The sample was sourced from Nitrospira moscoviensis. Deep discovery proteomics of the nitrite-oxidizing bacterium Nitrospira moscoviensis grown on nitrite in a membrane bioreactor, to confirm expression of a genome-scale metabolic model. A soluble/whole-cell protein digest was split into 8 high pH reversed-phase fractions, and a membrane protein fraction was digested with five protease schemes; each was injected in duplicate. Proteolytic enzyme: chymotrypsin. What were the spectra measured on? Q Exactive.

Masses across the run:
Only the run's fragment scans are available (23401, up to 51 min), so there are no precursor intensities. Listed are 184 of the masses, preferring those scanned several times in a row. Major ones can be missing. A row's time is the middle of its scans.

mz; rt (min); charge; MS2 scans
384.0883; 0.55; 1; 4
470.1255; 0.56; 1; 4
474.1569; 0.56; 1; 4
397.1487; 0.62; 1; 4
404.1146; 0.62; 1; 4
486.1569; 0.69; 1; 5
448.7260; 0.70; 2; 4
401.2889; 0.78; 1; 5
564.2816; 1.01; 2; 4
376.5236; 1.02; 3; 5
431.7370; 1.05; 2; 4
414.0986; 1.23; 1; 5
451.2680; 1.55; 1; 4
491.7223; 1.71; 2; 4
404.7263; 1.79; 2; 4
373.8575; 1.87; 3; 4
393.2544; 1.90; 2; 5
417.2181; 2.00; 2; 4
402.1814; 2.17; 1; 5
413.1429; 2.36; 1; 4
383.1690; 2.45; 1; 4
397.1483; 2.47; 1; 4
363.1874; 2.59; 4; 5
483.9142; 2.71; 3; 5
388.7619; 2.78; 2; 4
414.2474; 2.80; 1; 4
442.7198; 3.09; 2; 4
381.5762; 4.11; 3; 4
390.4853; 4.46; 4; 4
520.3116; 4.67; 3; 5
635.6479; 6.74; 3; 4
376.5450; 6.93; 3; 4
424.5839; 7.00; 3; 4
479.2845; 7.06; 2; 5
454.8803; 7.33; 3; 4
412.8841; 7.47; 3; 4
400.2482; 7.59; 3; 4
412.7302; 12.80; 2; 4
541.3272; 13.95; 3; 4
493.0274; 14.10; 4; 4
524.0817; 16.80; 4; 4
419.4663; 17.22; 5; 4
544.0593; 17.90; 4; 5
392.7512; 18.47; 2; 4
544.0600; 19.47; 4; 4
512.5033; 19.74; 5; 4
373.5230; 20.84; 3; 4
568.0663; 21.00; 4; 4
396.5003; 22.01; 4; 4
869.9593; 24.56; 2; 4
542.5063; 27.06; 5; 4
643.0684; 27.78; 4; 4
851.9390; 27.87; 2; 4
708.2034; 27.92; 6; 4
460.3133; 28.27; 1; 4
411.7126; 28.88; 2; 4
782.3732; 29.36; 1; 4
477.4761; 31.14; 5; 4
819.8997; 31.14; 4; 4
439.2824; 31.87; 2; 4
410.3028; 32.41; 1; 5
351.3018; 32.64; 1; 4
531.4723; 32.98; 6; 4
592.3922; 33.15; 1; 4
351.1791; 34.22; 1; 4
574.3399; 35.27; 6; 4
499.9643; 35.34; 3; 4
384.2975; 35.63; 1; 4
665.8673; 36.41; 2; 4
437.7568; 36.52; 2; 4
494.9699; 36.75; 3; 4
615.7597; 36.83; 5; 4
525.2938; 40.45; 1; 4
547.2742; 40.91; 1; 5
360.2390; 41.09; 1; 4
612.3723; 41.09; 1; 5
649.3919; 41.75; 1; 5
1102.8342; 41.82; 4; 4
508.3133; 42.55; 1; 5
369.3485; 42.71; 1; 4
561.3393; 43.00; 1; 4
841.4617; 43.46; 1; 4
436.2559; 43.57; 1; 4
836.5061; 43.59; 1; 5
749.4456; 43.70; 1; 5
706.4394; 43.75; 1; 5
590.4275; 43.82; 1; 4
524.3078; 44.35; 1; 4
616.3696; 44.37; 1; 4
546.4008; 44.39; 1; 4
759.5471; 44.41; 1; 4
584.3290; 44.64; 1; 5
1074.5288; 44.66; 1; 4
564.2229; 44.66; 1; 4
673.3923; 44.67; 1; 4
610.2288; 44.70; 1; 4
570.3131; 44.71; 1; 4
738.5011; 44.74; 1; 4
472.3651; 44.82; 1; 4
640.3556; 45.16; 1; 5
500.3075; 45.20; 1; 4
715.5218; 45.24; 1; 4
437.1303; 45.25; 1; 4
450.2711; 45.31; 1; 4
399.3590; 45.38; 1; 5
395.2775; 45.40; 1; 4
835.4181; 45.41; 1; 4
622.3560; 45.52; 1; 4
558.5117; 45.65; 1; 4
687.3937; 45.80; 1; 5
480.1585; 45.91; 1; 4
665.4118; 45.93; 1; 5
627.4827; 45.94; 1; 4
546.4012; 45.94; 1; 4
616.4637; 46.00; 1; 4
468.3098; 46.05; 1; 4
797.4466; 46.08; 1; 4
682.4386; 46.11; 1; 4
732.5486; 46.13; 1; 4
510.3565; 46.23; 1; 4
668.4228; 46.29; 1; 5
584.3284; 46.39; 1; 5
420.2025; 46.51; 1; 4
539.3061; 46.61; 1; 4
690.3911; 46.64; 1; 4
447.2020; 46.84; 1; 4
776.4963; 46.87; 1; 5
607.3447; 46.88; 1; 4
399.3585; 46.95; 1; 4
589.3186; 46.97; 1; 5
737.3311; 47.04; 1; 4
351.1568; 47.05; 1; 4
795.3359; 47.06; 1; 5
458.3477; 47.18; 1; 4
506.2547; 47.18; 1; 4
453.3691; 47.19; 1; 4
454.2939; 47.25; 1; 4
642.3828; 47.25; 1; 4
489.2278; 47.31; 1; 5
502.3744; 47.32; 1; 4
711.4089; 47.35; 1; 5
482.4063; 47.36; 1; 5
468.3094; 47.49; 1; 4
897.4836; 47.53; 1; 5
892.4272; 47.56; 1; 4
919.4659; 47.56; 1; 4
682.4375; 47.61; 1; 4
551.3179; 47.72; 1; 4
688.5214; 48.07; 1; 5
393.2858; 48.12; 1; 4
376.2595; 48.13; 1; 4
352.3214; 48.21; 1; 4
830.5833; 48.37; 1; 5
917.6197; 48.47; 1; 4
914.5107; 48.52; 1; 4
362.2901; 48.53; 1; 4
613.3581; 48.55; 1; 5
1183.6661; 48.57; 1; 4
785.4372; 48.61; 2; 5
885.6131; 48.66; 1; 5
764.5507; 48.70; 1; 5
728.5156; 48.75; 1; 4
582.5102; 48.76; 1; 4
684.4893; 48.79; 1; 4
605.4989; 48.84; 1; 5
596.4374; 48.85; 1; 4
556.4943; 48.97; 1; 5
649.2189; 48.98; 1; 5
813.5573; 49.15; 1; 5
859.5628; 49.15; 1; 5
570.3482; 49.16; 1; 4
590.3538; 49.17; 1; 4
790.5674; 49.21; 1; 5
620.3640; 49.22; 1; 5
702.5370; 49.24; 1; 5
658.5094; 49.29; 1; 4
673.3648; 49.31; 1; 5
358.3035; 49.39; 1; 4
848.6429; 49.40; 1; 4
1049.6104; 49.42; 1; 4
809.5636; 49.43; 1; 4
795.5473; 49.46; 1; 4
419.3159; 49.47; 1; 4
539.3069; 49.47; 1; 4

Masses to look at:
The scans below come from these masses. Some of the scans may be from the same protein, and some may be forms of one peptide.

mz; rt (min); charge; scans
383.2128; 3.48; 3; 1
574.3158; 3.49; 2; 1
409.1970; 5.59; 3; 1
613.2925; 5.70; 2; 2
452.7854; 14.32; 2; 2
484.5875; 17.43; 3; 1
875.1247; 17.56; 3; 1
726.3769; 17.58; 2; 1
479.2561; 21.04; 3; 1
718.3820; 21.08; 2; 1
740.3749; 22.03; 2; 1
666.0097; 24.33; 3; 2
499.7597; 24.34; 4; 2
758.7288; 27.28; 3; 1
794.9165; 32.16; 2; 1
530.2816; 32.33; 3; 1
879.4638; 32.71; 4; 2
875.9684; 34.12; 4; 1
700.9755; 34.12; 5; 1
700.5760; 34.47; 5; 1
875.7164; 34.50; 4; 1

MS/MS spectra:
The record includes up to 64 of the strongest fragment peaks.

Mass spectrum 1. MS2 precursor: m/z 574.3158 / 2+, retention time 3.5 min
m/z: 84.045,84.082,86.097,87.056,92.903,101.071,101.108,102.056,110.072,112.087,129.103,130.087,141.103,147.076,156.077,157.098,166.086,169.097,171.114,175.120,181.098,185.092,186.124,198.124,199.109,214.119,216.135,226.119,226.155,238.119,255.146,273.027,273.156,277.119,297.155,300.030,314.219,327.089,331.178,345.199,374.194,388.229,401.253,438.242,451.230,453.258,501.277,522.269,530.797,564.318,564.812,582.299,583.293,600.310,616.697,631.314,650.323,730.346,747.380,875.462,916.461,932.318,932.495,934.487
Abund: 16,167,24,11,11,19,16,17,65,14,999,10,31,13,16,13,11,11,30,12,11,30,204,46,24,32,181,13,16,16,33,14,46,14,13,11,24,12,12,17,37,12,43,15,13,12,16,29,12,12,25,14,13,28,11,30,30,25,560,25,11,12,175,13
Ions assigned: 166.086 -> y1 +F, 451.230 -> y3 +RE, 522.269 -> y4 +A, 650.323 -> y5 +Q, 747.380 -> y6 +P, 374.194 -> y6++, 438.242 -> y7++ +K, 932.495 -> y8 +G, 530.797 -> y9++ +K, 216.135 -> b2 +SK, 273.156 -> b3 +G, 401.253 -> b4 +K, 277.119 -> y2-H2O, 730.346 -> y6-NH3, 198.124 -> b2-H2O, 199.109 -> b2-NH3, 255.146 -> b3-H2O, 297.155 -> PQA internal, 314.219 -> KGK internal, 453.258 -> PQAR internal, 582.299 -> PQARE internal, 84.045 -> immonium E-H2O, 84.082 -> immonium K-NH3, 101.071 -> immonium Q, 101.108 -> immonium K, 102.056 -> immonium E, 112.087 -> immonium R-NH3
Matches:
1. SKGKPQAREF: confident

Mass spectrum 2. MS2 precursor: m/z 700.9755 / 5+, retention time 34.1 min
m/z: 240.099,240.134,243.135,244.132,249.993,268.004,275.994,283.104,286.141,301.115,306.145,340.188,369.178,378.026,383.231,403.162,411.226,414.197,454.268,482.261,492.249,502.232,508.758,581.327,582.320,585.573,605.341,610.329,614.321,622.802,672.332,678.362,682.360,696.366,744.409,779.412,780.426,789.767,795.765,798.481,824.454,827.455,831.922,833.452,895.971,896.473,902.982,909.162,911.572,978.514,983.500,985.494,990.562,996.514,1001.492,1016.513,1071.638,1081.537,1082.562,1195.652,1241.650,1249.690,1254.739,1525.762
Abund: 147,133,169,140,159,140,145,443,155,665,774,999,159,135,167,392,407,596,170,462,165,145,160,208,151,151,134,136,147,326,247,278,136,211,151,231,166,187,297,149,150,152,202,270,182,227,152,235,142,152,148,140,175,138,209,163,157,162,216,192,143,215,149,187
Ions assigned: 306.145 -> y2 +TW, 1001.492 -> y9, 672.332 -> b7, 1016.513 -> b10 +KES, 508.758 -> b10++, 622.802 -> b12++ +PM, 1525.762 -> b15 +PAI, 831.922 -> b16++ +H, 895.971 -> b17++ +K, 795.765 -> b23+++, 1249.690 -> b24++ +L, 833.452 -> b24+++, 403.162 -> y3-H2O, 502.232 -> y4-H2O, 983.500 -> y9-H2O, 978.514 -> y18-H2O++, 286.141 -> AVD internal, 340.188 -> LPE internal, 411.226 -> PELA internal, 482.261 -> PELAA internal, 581.327 -> PELAAV internal, 896.473 -> b17++ isotope
Matches:
1. GVKGTNDKESPMPAIHKPPISLSLPELAAVDTW selected as M+2: probable

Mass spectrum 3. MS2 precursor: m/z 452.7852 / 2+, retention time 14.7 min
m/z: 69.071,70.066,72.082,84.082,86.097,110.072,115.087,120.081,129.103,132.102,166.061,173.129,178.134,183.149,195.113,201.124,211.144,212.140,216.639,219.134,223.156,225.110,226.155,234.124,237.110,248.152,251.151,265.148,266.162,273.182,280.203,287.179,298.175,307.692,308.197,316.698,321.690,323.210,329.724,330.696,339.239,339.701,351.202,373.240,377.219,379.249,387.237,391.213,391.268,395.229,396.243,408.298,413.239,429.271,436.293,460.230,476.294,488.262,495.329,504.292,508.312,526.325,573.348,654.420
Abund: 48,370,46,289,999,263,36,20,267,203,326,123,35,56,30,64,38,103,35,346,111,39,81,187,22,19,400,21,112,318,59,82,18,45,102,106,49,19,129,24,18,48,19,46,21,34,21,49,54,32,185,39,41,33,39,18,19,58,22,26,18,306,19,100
Ions assigned: 132.102 -> y1 +L, 219.134 -> y2 +S, 429.271 -> y4 +PI, 526.325 -> y5 +P, 654.420 -> y6 +K, 396.243 -> y7++ +H, 251.151 -> b2 +IH, 379.249 -> b3 +K, 476.294 -> b4 +P, 573.348 -> b5 +P, 287.179 -> b5++, 387.237 -> b7++ +IS, 201.124 -> y2-H2O, 508.312 -> y5-H2O, 223.156 -> a2, 183.149 -> PI-CO internal, 195.113 -> PP internal, 211.144 -> PI internal, 226.155 -> KP internal, 266.162 -> HK internal, 298.175 -> PIS internal, 308.197 -> PPI internal, 323.210 -> KPP internal, 395.229 -> PPIS internal, 436.293 -> KPPI internal, 70.066 -> immonium P, 84.082 -> immonium K-NH3, 86.097 -> immonium L/I, 110.072 -> immonium H
Matches:
1. IHKPPISL: confident

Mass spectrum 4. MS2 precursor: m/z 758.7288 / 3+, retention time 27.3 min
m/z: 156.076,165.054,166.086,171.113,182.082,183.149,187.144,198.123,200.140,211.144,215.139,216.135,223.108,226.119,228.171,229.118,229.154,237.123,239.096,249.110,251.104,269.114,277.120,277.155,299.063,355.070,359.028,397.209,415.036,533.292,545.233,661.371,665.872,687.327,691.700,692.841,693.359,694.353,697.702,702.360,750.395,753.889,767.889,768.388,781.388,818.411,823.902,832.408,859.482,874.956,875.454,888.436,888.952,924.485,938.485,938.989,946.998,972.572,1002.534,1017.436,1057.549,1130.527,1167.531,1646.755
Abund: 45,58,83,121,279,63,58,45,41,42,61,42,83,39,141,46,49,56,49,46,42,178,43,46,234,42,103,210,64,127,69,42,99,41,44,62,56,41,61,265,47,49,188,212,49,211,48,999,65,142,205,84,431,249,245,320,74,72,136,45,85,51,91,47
Ions assigned: 182.082 -> y1 +Y, 269.114 -> y2 +S, 397.209 -> y3 +K, 277.155 -> b2 +LY, 661.371 -> b5 +VRE, 767.889 -> b13++, 832.408 -> b14++ +E, 888.952 -> b15++ +I, 938.485 -> b16++ +V, 1002.534 -> b17++ +K, 251.104 -> y2-H2O, 1057.549 -> b9-NH3, 823.902 -> b14-NH3++, 198.123 -> KS-H2O internal, 216.135 -> KS internal, 228.171 -> VK internal, 277.120 -> FE internal, 768.388 -> b13++ isotope, 938.989 -> b16++ isotope
Matches:
1. LYVREGREAPSFEEIVKSY selected as M+2: probable

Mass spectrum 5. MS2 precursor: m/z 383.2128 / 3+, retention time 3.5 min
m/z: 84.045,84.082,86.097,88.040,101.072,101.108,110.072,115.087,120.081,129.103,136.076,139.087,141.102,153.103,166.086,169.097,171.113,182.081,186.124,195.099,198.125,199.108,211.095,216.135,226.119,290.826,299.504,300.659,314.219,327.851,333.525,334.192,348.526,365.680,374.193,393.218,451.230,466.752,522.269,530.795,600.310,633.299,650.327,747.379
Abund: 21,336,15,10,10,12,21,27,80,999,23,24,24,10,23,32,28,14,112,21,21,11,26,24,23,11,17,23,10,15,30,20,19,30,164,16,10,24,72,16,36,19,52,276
The same neutral mass as scan 1, at another charge and at about the same time. The peaks in common include that scan's b2, y1, y3, y4, y5, y6, y6++ and y9++.
Ions assigned: 166.086 -> y1 +F, 451.230 -> y3 +RE, 226.119 -> y3++, 522.269 -> y4 +A, 650.327 -> y5 +Q, 747.379 -> y6 +P, 374.193 -> y6++, 466.752 -> y8++ +GK, 530.795 -> y9++ +K, 216.135 -> b2 +SK, 633.299 -> y5-NH3, 365.680 -> y6-NH3++, 198.125 -> b2-H2O, 199.108 -> b2-NH3, 314.219 -> KGK internal, 84.045 -> immonium E-H2O, 84.082 -> immonium K-NH3, 101.072 -> immonium Q, 101.108 -> immonium K, 120.081 -> immonium F
Matches:
1. SKGKPQAREF: confident

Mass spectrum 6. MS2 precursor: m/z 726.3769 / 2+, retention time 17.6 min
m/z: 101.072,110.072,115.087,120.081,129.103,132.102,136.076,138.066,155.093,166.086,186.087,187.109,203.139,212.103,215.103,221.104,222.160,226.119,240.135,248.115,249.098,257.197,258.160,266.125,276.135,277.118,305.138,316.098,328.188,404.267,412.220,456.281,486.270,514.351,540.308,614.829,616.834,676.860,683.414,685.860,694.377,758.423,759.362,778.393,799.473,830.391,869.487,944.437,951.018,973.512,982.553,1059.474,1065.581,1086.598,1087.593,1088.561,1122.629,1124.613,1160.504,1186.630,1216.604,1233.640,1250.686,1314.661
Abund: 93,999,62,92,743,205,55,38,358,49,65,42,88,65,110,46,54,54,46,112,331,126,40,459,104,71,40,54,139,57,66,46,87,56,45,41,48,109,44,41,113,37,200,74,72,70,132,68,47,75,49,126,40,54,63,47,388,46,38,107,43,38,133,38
Ions assigned: 132.102 -> y1 +L, 456.281 -> y4 +PNL, 683.414 -> y6 +RA, 869.487 -> y8 +GE, 982.553 -> y9 +L, 1186.630 -> y11 +GM[+15.9949], 1314.661 -> y12 +Q, 266.125 -> b2 +HQ, 1122.629 -> y11-CH4SO, 1250.686 -> y12-CH4SO, 248.115 -> b2-H2O, 249.098 -> b2-NH3, 305.138 -> b3-H2O, 694.377 -> parent-CH4SO++, 101.072 -> immonium Q, 110.072 -> immonium H
Matches:
1. HQGM[+15.9949]LGERAPNLL: confident

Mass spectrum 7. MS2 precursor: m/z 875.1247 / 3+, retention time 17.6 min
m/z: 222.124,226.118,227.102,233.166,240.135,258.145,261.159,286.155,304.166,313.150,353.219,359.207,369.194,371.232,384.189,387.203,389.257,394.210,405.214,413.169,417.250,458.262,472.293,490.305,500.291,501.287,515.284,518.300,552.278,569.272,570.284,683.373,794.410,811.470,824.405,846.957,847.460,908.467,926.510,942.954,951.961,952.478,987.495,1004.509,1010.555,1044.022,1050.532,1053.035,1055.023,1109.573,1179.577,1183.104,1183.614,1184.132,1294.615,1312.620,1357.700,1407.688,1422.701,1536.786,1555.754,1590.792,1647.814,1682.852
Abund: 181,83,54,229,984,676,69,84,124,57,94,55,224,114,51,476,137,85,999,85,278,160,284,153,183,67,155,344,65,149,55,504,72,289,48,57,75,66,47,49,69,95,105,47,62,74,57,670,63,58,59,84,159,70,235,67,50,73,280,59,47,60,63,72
Ions assigned: 458.262 -> y5, 515.284 -> y6 +G, 683.373 -> y8 +PA, 811.470 -> y9 +K, 846.957 -> y16++, 1004.509 -> y19++ +EAD, 1053.035 -> y20++ +P, 1109.573 -> y21++ +I, 1183.104 -> y22++ +F, 258.145 -> b2 +EK, 405.214 -> b3 +F, 518.300 -> b4 +I, 1183.614 -> b10, 1044.022 -> y20-H2O++, 240.135 -> b2-H2O, 387.203 -> b3-H2O, 500.291 -> b4-H2O, 490.305 -> a4, 226.118 -> PAG internal, 227.102 -> PE internal, 233.166 -> FI-CO internal, 261.159 -> FI internal, 313.150 -> GPAS internal, 389.257 -> KFI internal, 394.210 -> PAGPA internal, 413.169 -> PEAD internal, 569.272 -> PEADR internal, 847.460 -> y16++ isotope
Matches:
1. EKFIPEADRPKQQEDKPAGPASAL selected as M+1: confident

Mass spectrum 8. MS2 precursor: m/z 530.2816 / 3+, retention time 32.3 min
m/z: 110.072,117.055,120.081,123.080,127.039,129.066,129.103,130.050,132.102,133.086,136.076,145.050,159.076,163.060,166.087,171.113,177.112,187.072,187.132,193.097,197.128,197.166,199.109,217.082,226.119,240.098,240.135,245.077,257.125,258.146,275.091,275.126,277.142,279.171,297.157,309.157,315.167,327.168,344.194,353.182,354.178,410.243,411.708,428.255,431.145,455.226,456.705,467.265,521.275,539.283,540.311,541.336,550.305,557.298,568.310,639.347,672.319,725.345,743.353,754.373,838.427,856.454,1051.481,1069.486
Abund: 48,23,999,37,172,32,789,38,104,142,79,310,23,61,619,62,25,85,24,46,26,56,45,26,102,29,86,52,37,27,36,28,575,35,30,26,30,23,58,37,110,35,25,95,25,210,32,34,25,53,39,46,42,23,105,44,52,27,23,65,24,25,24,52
Ions assigned: 166.087 -> y1 +F, 279.171 -> y2 +I, 199.109 -> b2 +TP, 327.168 -> b3 +Q, 455.226 -> b4 +Q, 568.310 -> b5 +L, 639.347 -> b6 +A, 754.373 -> b7 +D, 1069.486 -> b10 +EGE, 309.157 -> b3-H2O, 550.305 -> b5-H2O, 1051.481 -> b10-H2O, 171.113 -> a2, 297.157 -> GEK-H2O internal, 315.167 -> GEK internal, 354.178 -> PQQ internal, 428.255 -> GEKI internal, 431.145 -> DEGE internal, 467.265 -> PQQL internal, 120.081 -> immonium F
Matches:
1. TPQQLADEGEKIIF: confident

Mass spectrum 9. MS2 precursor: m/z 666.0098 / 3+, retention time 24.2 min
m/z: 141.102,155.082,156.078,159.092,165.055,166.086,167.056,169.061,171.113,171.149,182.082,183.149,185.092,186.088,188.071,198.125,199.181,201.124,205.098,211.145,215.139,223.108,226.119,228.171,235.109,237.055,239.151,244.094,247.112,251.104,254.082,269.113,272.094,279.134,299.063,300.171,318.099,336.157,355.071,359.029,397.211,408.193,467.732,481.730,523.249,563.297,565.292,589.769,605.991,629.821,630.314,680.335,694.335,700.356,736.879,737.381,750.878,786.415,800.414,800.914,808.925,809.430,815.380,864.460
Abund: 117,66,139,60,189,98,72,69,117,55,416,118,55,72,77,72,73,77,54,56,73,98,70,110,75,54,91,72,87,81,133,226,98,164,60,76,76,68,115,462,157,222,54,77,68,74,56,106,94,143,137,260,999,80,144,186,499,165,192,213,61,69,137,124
Ions assigned: 182.082 -> y1 +Y, 269.113 -> y2 +S, 397.211 -> y3 +K, 565.292 -> b10++, 629.821 -> b11++ +E, 694.335 -> b12++ +E, 750.878 -> b13++ +I, 800.414 -> b14++ +V, 864.460 -> b15++ +K, 251.104 -> y2-H2O, 239.151 -> b2-NH3, 800.914 -> b14++ isotope
Matches:
1. VREGREAPSFEEIVKSY: probable

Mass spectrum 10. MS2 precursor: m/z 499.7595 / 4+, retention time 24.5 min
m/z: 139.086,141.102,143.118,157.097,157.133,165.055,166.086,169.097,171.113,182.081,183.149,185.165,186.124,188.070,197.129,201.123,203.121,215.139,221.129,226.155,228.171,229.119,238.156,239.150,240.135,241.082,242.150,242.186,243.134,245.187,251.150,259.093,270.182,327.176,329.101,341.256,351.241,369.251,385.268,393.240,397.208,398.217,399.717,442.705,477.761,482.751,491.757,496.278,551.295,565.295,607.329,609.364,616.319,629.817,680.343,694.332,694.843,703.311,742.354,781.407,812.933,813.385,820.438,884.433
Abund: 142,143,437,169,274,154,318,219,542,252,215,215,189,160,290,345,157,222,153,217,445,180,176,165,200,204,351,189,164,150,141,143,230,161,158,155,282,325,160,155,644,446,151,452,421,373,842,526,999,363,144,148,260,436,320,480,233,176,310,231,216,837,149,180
Same neutral mass as scan 9, at another charge and at about the same time. Recurring here: that scan's b10++, b11++, b12++, y1 and y3.
Ions assigned: 182.081 -> y1 +Y, 397.208 -> y3 +KS, 496.278 -> y4 +V, 609.364 -> y5 +I, 243.134 -> b6+++, 399.717 -> b7++ +A, 491.757 -> b9++ +PS, 565.295 -> b10++ +F, 629.817 -> b11++ +E, 694.332 -> b12++ +E, 239.150 -> b2-NH3, 781.407 -> b7-NH3, 482.751 -> b9-H2O++, 742.354 -> b13-NH3++, 341.256 -> IVK internal
Matches:
1. VREGREAPSFEEIVKSY: confident

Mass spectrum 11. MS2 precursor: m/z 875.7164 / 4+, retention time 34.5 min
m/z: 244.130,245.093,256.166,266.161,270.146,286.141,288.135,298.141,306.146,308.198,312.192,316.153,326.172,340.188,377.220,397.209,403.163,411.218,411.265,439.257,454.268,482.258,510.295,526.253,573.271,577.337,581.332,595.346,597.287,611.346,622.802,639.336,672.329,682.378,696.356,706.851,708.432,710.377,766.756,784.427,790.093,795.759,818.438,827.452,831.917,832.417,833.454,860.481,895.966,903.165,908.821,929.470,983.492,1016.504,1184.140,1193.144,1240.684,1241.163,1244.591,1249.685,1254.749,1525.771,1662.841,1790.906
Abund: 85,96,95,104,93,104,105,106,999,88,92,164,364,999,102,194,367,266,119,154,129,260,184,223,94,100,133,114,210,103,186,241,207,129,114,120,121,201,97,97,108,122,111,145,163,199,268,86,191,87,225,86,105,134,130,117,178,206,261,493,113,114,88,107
Ions assigned: 306.146 -> y2 +TW, 672.329 -> b7, 929.470 -> b9 +KE, 1016.504 -> b10 +S, 1244.591 -> b12 +PM, 622.802 -> b12++, 706.851 -> b14++ +PA, 1525.771 -> b15 +I, 1662.841 -> b16 +H, 831.917 -> b16++, 1790.906 -> b17 +K, 895.966 -> b17++, 766.756 -> b22+++, 1193.144 -> b23++ +S, 795.759 -> b23+++, 1249.685 -> b24++ +L, 833.454 -> b24+++, 908.821 -> b26+++ +PE, 288.135 -> y2-H2O, 403.163 -> y3-H2O, 573.271 -> y5-H2O, 983.492 -> y9-H2O, 1184.140 -> b23-H2O++, 1240.684 -> b24-H2O++, 1241.163 -> b24-NH3++, 244.130 -> DK internal, 256.166 -> LAA internal, 266.161 -> HK internal, 286.141 -> AVD internal, 298.141 -> VDT-H2O internal, 308.198 -> PPI internal, 316.153 -> VDT internal, 340.188 -> LPE internal, 581.332 -> PELAAV internal, 595.346 -> PPISLS internal, 832.417 -> b16++ isotope
Matches:
1. GVKGTNDKESPMPAIHKPPISLSLPELAAVDTW selected as M+1: probable

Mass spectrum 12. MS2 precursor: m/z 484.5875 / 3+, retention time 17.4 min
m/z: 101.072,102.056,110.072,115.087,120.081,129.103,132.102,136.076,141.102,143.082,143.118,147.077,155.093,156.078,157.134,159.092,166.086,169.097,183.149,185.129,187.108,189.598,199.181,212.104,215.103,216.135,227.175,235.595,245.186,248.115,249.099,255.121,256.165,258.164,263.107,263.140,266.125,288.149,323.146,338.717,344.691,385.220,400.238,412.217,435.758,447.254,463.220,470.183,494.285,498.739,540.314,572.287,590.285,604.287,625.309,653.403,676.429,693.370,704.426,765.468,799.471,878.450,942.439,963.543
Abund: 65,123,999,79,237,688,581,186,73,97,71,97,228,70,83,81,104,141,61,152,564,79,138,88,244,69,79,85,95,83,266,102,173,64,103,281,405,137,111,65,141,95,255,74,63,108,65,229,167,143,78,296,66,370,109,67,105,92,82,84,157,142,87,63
Ions assigned: 132.102 -> y1 +L, 245.186 -> y2 +L, 266.125 -> b2 +HQ, 323.146 -> b3 +G, 470.183 -> b4 +M[+15.9949], 235.595 -> b4++, 463.220 -> b8++, 498.739 -> b9++ +A, 604.287 -> b11++ +PN, 227.175 -> y2-H2O, 248.115 -> b2-H2O, 249.099 -> b2-NH3, 101.072 -> immonium Q, 102.056 -> immonium E, 110.072 -> immonium H
Matches:
1. HQGM[+15.9949]LGERAPNLL: confident

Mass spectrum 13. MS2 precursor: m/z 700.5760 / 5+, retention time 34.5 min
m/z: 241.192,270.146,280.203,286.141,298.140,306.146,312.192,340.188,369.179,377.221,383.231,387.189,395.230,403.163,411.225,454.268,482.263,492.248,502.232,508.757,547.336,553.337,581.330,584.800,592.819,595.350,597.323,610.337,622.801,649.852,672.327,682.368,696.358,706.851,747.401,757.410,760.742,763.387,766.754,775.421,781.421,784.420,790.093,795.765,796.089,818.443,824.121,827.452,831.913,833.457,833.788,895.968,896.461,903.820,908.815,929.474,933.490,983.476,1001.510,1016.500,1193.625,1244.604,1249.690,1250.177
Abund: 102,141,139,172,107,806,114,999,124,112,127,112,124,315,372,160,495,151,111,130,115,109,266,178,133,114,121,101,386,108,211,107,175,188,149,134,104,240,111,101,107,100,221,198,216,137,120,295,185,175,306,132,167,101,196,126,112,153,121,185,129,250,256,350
Ions assigned: 306.146 -> y2 +TW, 1001.510 -> y9, 1193.625 -> y22++, 796.089 -> y22+++, 672.327 -> b7, 929.474 -> b9 +KE, 1016.500 -> b10 +S, 508.757 -> b10++, 1244.604 -> b12 +PM, 622.801 -> b12++, 706.851 -> b14++ +PA, 763.387 -> b15++ +I, 831.913 -> b16++ +H, 895.968 -> b17++ +K, 766.754 -> b22+++, 795.765 -> b23+++ +S, 1249.690 -> b24++ +L, 833.457 -> b24+++, 908.815 -> b26+++ +PE, 403.163 -> y3-H2O, 502.232 -> y4-H2O, 983.476 -> y9-H2O, 270.146 -> b6-H2O++, 286.141 -> AVD internal, 340.188 -> LPE internal, 387.189 -> AVDT internal, 395.230 -> PPIS internal, 411.225 -> PELA internal, 482.263 -> PELAA internal, 547.336 -> PAIHK internal, 581.330 -> PELAAV internal, 595.350 -> PPISLS internal, 833.788 -> b24+++ isotope
Matches:
1. GVKGTNDKESPMPAIHKPPISLSLPELAAVDTW: probable

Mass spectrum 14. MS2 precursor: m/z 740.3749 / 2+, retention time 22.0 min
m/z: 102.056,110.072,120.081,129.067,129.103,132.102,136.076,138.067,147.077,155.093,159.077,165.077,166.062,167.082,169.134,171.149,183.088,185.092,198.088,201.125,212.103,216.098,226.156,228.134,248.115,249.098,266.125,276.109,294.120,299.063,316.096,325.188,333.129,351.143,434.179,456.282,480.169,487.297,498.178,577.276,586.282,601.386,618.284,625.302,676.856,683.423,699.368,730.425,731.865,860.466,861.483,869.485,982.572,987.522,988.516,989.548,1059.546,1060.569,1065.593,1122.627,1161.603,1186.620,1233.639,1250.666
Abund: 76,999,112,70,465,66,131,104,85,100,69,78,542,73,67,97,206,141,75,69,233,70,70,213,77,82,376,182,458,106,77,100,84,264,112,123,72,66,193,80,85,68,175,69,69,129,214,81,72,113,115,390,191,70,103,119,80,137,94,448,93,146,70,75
Compared with scan 12, the neutral mass is about 27.99 Da heavier. Shared peaks include that scan's y1. Moved by the same mass, divided by the ion's charge: that scan's b2 to 294.120, b3 to 351.143, b4 to 498.178, b11++ to 618.284.
Ions assigned: 132.102 -> y1 +L, 456.282 -> y4 +PNL, 683.423 -> y6 +RA, 869.485 -> y8 +GE, 982.572 -> y9 +L, 1186.620 -> y11 +GM[+15.9949], 166.062 -> b1 +[+27.9949]-H, 294.120 -> b2 +Q, 351.143 -> b3 +G, 498.178 -> b4 +M[+15.9949], 618.284 -> b11++, 1122.627 -> y11-CH4SO, 276.109 -> b2-H2O, 333.129 -> b3-H2O, 434.179 -> b4-CH4SO, 480.169 -> b4-H2O, 138.067 -> a1, 266.125 -> a2, 731.865 -> parent-NH3++, 212.103 -> PN internal, 228.134 -> NL internal, 325.188 -> PNL internal, 102.056 -> immonium E, 110.072 -> immonium H
Matches:
1. [+27.9949]-HQGM[+15.9949]LGERAPNLL: probable

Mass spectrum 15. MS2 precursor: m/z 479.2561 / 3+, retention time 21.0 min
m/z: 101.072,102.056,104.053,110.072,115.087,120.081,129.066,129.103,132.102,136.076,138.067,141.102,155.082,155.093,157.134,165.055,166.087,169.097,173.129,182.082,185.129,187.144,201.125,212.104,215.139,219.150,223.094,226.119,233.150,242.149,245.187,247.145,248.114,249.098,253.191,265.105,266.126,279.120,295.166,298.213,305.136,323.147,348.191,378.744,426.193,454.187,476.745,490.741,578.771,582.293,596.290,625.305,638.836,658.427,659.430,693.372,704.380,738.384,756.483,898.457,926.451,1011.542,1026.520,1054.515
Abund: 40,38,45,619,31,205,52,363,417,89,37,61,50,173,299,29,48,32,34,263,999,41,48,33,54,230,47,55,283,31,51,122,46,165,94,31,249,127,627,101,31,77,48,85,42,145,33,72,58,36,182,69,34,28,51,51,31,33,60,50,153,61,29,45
Relative to scan 12, the neutral mass is about 15.99 Da lighter. The peaks in common include scan 12's b2, b3, y1 and y2. Shifted by that mass, divided by the ion's charge: scan 12's b4 to 454.187, b9++ to 490.741, b11++ to 596.290.
Ions assigned: 132.102 -> y1 +L, 245.187 -> y2 +L, 266.126 -> b2 +HQ, 323.147 -> b3 +G, 454.187 -> b4 +M, 490.741 -> b9++, 596.290 -> b11++ +PN, 248.114 -> b2-H2O, 249.098 -> b2-NH3, 305.136 -> b3-H2O, 426.193 -> a4, 101.072 -> immonium Q, 102.056 -> immonium E, 104.053 -> immonium M, 110.072 -> immonium H
Matches:
1. HQGMLGERAPNLL: confident

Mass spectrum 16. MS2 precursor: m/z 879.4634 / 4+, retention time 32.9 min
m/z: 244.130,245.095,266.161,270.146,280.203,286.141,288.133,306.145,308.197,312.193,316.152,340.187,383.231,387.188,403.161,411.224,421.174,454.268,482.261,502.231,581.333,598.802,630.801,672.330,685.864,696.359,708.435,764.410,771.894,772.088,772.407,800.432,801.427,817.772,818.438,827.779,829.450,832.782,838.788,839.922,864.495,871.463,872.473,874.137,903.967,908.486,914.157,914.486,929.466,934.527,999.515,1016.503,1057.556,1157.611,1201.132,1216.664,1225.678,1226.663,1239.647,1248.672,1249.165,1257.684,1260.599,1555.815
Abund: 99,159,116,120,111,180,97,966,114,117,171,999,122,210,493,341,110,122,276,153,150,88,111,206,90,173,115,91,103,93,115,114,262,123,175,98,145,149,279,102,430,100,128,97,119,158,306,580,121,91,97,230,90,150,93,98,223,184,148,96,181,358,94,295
Against scan 13, the neutral mass is about 15.98 Da heavier. The peaks in common include that scan's b7, b9, b10 and y2. Moved by the same mass, divided by the ion's charge: scan 13's b12 to 1260.599, b12++ to 630.801, b16++ to 839.922, b17++ to 903.967, b22+++ to 772.088.
Ions assigned: 306.145 -> y2 +TW, 421.174 -> y3 +D, 801.427 -> y22+++, 672.330 -> b7, 800.432 -> b8 +K, 929.466 -> b9 +E, 1016.503 -> b10 +S, 1260.599 -> b12 +PM[+15.9949], 630.801 -> b12++, 839.922 -> b16++, 903.967 -> b17++ +K, 1057.556 -> b20++ +PPI, 1157.611 -> b22++ +SL, 772.088 -> b22+++, 1201.132 -> b23++ +S, 1257.684 -> b24++ +L, 838.788 -> b24+++, 914.157 -> b26+++ +PE, 288.133 -> y2-H2O, 403.161 -> y3-H2O, 502.231 -> y4-H2O, 270.146 -> b6-H2O++, 1248.672 -> b24-H2O++, 1249.165 -> b24-NH3++, 244.130 -> DK internal, 245.095 -> PM[+15.9949] internal, 266.161 -> HK internal, 286.141 -> AVD internal, 308.197 -> PPI internal, 316.152 -> VDT internal, 340.187 -> LPE internal, 387.188 -> AVDT internal, 411.224 -> PELA internal, 482.261 -> PELAA internal, 581.333 -> PELAAV internal, 914.486 -> b26+++ isotope
Matches:
1. GVKGTNDKESPM[+15.9949]PAIHKPPISLSLPELAAVDTW: probable

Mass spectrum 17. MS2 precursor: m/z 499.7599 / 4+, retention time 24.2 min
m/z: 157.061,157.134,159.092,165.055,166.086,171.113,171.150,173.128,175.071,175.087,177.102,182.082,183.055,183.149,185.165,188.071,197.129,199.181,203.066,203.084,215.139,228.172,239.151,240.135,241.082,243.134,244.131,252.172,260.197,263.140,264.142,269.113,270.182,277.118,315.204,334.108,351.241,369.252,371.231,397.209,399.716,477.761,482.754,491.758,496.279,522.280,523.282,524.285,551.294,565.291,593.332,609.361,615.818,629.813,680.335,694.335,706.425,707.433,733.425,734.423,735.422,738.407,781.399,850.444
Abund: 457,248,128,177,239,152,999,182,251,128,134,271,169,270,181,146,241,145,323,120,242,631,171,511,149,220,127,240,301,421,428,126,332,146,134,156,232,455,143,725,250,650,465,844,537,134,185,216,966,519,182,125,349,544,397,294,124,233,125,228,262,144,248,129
The same precursor as scan 10 and at about the same time. The peaks in common include that scan's b9++, b10++, b11++, b12++, y1, y3, y4 and y5.
Ions assigned: 182.082 -> y1 +Y, 269.113 -> y2 +S, 397.209 -> y3 +K, 496.279 -> y4 +V, 609.361 -> y5 +I, 738.407 -> y6 +E, 243.134 -> b6+++, 399.716 -> b7++ +A, 491.758 -> b9++ +PS, 565.291 -> b10++ +F, 629.813 -> b11++ +E, 694.335 -> b12++ +E, 239.151 -> b2-NH3, 781.399 -> b7-NH3, 482.754 -> b9-H2O++, 315.204 -> VKS internal
Matches:
1. VREGREAPSFEEIVKSY: confident

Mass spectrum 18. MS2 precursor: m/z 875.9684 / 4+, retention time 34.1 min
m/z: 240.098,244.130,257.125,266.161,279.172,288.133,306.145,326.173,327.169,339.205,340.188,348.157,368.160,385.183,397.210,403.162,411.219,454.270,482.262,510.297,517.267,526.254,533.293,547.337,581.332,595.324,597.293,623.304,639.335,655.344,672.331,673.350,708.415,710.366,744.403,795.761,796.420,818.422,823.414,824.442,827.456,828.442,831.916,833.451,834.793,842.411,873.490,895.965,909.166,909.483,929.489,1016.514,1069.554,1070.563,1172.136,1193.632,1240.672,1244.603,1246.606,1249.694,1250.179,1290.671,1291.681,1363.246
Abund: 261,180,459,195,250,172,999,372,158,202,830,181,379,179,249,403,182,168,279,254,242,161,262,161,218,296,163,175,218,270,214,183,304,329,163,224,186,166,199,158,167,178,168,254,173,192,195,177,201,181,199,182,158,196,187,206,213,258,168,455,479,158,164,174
Ions assigned: 306.145 -> y2 +TW, 1193.632 -> y22++, 828.442 -> y23+++ +P, 672.331 -> b7, 1016.514 -> b10 +KES, 1244.603 -> b12 +PM, 831.916 -> b16++, 895.965 -> b17++ +K, 795.761 -> b23+++, 1249.694 -> b24++ +L, 833.451 -> b24+++, 288.133 -> y2-H2O, 403.162 -> y3-H2O, 823.414 -> b16-NH3++, 1240.672 -> b24-H2O++, 340.188 -> LPE internal, 482.262 -> PELAA internal, 547.337 -> PAIHK internal, 581.332 -> PELAAV internal
Matches:
1. GVKGTNDKESPMPAIHKPPISLSLPELAAVDTW selected as M+2: probable

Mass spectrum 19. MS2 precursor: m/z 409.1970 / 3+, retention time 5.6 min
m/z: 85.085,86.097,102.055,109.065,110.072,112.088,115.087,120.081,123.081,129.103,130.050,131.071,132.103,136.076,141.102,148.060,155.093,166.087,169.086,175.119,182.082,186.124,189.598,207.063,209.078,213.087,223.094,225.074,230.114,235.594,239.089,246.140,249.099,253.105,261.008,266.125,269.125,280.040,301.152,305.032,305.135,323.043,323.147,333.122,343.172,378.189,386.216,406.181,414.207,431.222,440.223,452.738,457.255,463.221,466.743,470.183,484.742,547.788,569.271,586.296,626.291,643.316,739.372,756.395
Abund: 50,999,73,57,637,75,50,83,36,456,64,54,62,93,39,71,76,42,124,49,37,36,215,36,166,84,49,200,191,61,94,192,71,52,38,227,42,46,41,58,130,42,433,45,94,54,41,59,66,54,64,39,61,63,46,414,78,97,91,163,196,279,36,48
Against scan 6, the neutral mass is about 226.17 Da lighter. The peaks in common include that scan's b2. Moved by the same mass: that scan's y4 to 230.114 (y2 here), y6 to 457.255 (y4 here), y8 to 643.316 (y6 here), y9 to 756.395 (y7 here).
Ions assigned: 230.114 -> y2 +PN, 301.152 -> y3 +A, 457.255 -> y4 +R, 586.296 -> y5 +E, 643.316 -> y6 +G, 756.395 -> y7 +L, 266.125 -> b2 +HQ, 323.147 -> b3 +G, 470.183 -> b4 +M[+15.9949], 235.594 -> b4++, 463.221 -> b8++, 213.087 -> y2-NH3, 440.223 -> y4-NH3, 569.271 -> y5-NH3, 626.291 -> y6-NH3, 739.372 -> y7-NH3, 249.099 -> b2-NH3, 305.135 -> b3-H2O, 333.122 -> QGM[+15.9949] internal, 343.172 -> GER internal, 86.097 -> immonium L/I, 102.055 -> immonium E, 110.072 -> immonium H, 112.088 -> immonium R-NH3
Matches:
1. HQGM[+15.9949]LGERAPN: confident

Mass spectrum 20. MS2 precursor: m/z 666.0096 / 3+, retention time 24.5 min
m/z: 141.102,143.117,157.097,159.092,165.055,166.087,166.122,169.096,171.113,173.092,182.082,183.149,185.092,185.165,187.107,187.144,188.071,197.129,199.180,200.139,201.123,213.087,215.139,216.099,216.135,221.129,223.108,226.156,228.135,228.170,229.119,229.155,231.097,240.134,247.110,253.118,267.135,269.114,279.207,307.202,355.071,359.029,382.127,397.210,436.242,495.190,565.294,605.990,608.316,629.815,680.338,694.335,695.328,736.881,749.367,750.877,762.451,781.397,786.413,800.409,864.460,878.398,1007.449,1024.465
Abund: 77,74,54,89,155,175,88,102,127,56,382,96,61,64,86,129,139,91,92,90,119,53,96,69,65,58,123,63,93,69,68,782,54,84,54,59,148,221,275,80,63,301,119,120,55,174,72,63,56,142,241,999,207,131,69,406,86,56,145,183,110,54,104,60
The same precursor as scan 9 and at about the same time. Recurring here: scan 9's b11++, b12++, b13++, b14++, b15++, y1, y2 and y3.
Ions assigned: 182.082 -> y1 +Y, 269.114 -> y2 +S, 397.210 -> y3 +K, 565.294 -> b10++, 629.815 -> b11++ +E, 694.335 -> b12++ +E, 750.877 -> b13++ +I, 800.409 -> b14++ +V, 864.460 -> b15++ +K, 781.397 -> b7-NH3
Matches:
1. VREGREAPSFEEIVKSY: probable

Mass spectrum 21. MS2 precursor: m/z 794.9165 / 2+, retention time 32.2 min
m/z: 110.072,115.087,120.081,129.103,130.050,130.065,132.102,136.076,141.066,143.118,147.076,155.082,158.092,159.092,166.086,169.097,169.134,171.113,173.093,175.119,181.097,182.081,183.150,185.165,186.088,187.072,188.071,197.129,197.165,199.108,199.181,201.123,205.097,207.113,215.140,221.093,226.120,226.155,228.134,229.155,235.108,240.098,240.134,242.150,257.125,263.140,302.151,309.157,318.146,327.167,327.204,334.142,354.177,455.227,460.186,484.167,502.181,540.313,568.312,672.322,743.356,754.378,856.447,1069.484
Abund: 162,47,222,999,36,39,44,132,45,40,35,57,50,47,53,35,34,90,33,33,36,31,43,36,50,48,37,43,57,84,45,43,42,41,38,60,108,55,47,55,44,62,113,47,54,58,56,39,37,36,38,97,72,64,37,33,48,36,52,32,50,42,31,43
The same neutral mass as scan 8, at another charge and at about the same time. Recurring here: that scan's b2, b3, b4, b5, b7, b10 and y1.
Ions assigned: 166.086 -> y1 +F, 199.108 -> b2 +TP, 327.167 -> b3 +Q, 455.227 -> b4 +Q, 568.312 -> b5 +L, 754.378 -> b7 +AD, 1069.484 -> b10 +EGE, 181.097 -> b2-H2O, 309.157 -> b3-H2O, 171.113 -> a2, 540.313 -> a5, 120.081 -> immonium F
Matches:
1. TPQQLADEGEKIIF: probable

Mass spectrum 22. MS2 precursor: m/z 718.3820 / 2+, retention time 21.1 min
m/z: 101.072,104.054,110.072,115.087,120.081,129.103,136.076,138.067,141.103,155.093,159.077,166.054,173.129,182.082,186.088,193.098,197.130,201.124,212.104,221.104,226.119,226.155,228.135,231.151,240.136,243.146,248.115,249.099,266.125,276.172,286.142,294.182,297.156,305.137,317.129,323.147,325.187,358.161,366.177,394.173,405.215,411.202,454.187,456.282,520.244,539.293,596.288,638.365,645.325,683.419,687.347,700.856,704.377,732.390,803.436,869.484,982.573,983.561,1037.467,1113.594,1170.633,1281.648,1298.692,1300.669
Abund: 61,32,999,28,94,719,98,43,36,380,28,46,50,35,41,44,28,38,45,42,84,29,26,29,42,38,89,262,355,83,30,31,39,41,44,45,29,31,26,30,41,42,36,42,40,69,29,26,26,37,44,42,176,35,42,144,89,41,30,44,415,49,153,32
The same neutral mass as scan 15, at another charge and at about the same time. Recurring here: that scan's b2, b3, b4 and b11++.
Ions assigned: 456.282 -> y4, 683.419 -> y6 +RA, 869.484 -> y8 +GE, 982.573 -> y9 +L, 1170.633 -> y11 +GM, 1298.692 -> y12 +Q, 266.125 -> b2 +HQ, 323.147 -> b3 +G, 454.187 -> b4 +M, 596.288 -> b11++, 1281.648 -> y12-NH3, 248.115 -> b2-H2O, 249.099 -> b2-NH3, 305.137 -> b3-H2O, 186.088 -> QG internal, 212.104 -> PN internal, 228.135 -> NL internal, 317.129 -> QGM internal, 325.187 -> PNL internal, 101.072 -> immonium Q, 104.054 -> immonium M, 110.072 -> immonium H
Matches:
1. HQGMLGERAPNLL: confident

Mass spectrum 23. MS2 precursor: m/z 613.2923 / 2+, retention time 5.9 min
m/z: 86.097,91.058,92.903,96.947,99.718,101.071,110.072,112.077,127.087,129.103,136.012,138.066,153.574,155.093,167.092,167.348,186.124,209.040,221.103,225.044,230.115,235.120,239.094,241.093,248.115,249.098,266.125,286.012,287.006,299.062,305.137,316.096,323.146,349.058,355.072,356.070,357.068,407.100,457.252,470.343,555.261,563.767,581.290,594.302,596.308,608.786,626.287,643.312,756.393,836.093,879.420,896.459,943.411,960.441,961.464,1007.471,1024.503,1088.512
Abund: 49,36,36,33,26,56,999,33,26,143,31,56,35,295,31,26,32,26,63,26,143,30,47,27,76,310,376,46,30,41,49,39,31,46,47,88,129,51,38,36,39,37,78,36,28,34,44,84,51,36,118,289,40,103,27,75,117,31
The same neutral mass as scan 19, in a different charge state and at about the same time. The peaks in common include that scan's b2, b3, y2, y4, y6 and y7.
Ions assigned: 230.115 -> y2 +PN, 457.252 -> y4 +RA, 643.312 -> y6 +GE, 756.393 -> y7 +L, 960.441 -> y9 +GM[+15.9949], 1088.512 -> y10 +Q, 266.125 -> b2 +HQ, 323.146 -> b3 +G, 626.287 -> y6-NH3, 896.459 -> y9-CH4SO, 248.115 -> b2-H2O, 249.098 -> b2-NH3, 305.137 -> b3-H2O, 581.290 -> parent-CH4SO++, 86.097 -> immonium L/I, 101.071 -> immonium Q, 110.072 -> immonium H
Matches:
1. HQGM[+15.9949]LGERAPN: confident

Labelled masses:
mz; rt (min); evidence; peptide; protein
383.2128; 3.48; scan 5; SKGKPQAREF; Putative dihem cytochrome c (A0A0K2GGR8)
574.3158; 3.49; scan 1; SKGKPQAREF; Putative dihem cytochrome c (A0A0K2GGR8)
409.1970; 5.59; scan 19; HQGM[+15.9949]LGERAPN; Putative dihem cytochrome c (A0A0K2GGR8)
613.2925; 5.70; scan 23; HQGM[+15.9949]LGERAPN; Putative dihem cytochrome c (A0A0K2GGR8)
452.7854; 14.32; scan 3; IHKPPISL; Putative dihem cytochrome c (A0A0K2GGR8)
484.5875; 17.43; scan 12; HQGM[+15.9949]LGERAPNLL; Putative dihem cytochrome c (A0A0K2GGR8)
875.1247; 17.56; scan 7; EKFIPEADRPKQQEDKPAGPASAL selected as M+1; Putative dihem cytochrome c (A0A0K2GGR8)
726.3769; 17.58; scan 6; HQGM[+15.9949]LGERAPNLL; Putative dihem cytochrome c (A0A0K2GGR8)
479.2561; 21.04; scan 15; HQGMLGERAPNLL; Putative dihem cytochrome c (A0A0K2GGR8)
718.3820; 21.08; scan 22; HQGMLGERAPNLL; Putative dihem cytochrome c (A0A0K2GGR8)
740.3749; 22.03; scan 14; [+27.9949]-HQGM[+15.9949]LGERAPNLL; Putative dihem cytochrome c (A0A0K2GGR8)
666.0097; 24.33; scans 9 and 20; VREGREAPSFEEIVKSY; Putative dihem cytochrome c (A0A0K2GGR8)
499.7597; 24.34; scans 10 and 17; VREGREAPSFEEIVKSY; Putative dihem cytochrome c (A0A0K2GGR8)
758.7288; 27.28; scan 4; LYVREGREAPSFEEIVKSY selected as M+2; Putative dihem cytochrome c (A0A0K2GGR8)
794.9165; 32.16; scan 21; TPQQLADEGEKIIF; Putative dihem cytochrome c (A0A0K2GGR8)
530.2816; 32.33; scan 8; TPQQLADEGEKIIF; Putative dihem cytochrome c (A0A0K2GGR8)
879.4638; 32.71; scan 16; GVKGTNDKESPM[+15.9949]PAIHKPPISLSLPELAAVDTW; Putative dihem cytochrome c (A0A0K2GGR8)
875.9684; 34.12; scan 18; GVKGTNDKESPMPAIHKPPISLSLPELAAVDTW selected as M+2; Putative dihem cytochrome c (A0A0K2GGR8)
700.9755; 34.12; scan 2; GVKGTNDKESPMPAIHKPPISLSLPELAAVDTW selected as M+2; Putative dihem cytochrome c (A0A0K2GGR8)
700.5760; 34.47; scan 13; GVKGTNDKESPMPAIHKPPISLSLPELAAVDTW; Putative dihem cytochrome c (A0A0K2GGR8)
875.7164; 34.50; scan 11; GVKGTNDKESPMPAIHKPPISLSLPELAAVDTW selected as M+1; Putative dihem cytochrome c (A0A0K2GGR8)

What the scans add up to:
- Scans 1, 2, 3, 4, 5, 6, 7, 8, 9, 10, 11, 12, 13, 14, 15, 16, 17, 18, 19, 20, 21, 22 and 23: 9 peptides of Putative dihem cytochrome c (NITMOv2_3642, A0A0K2GGR8). These scans cover residues 136-149, 173-185, 202-211 and 246-321 of its 437 residues.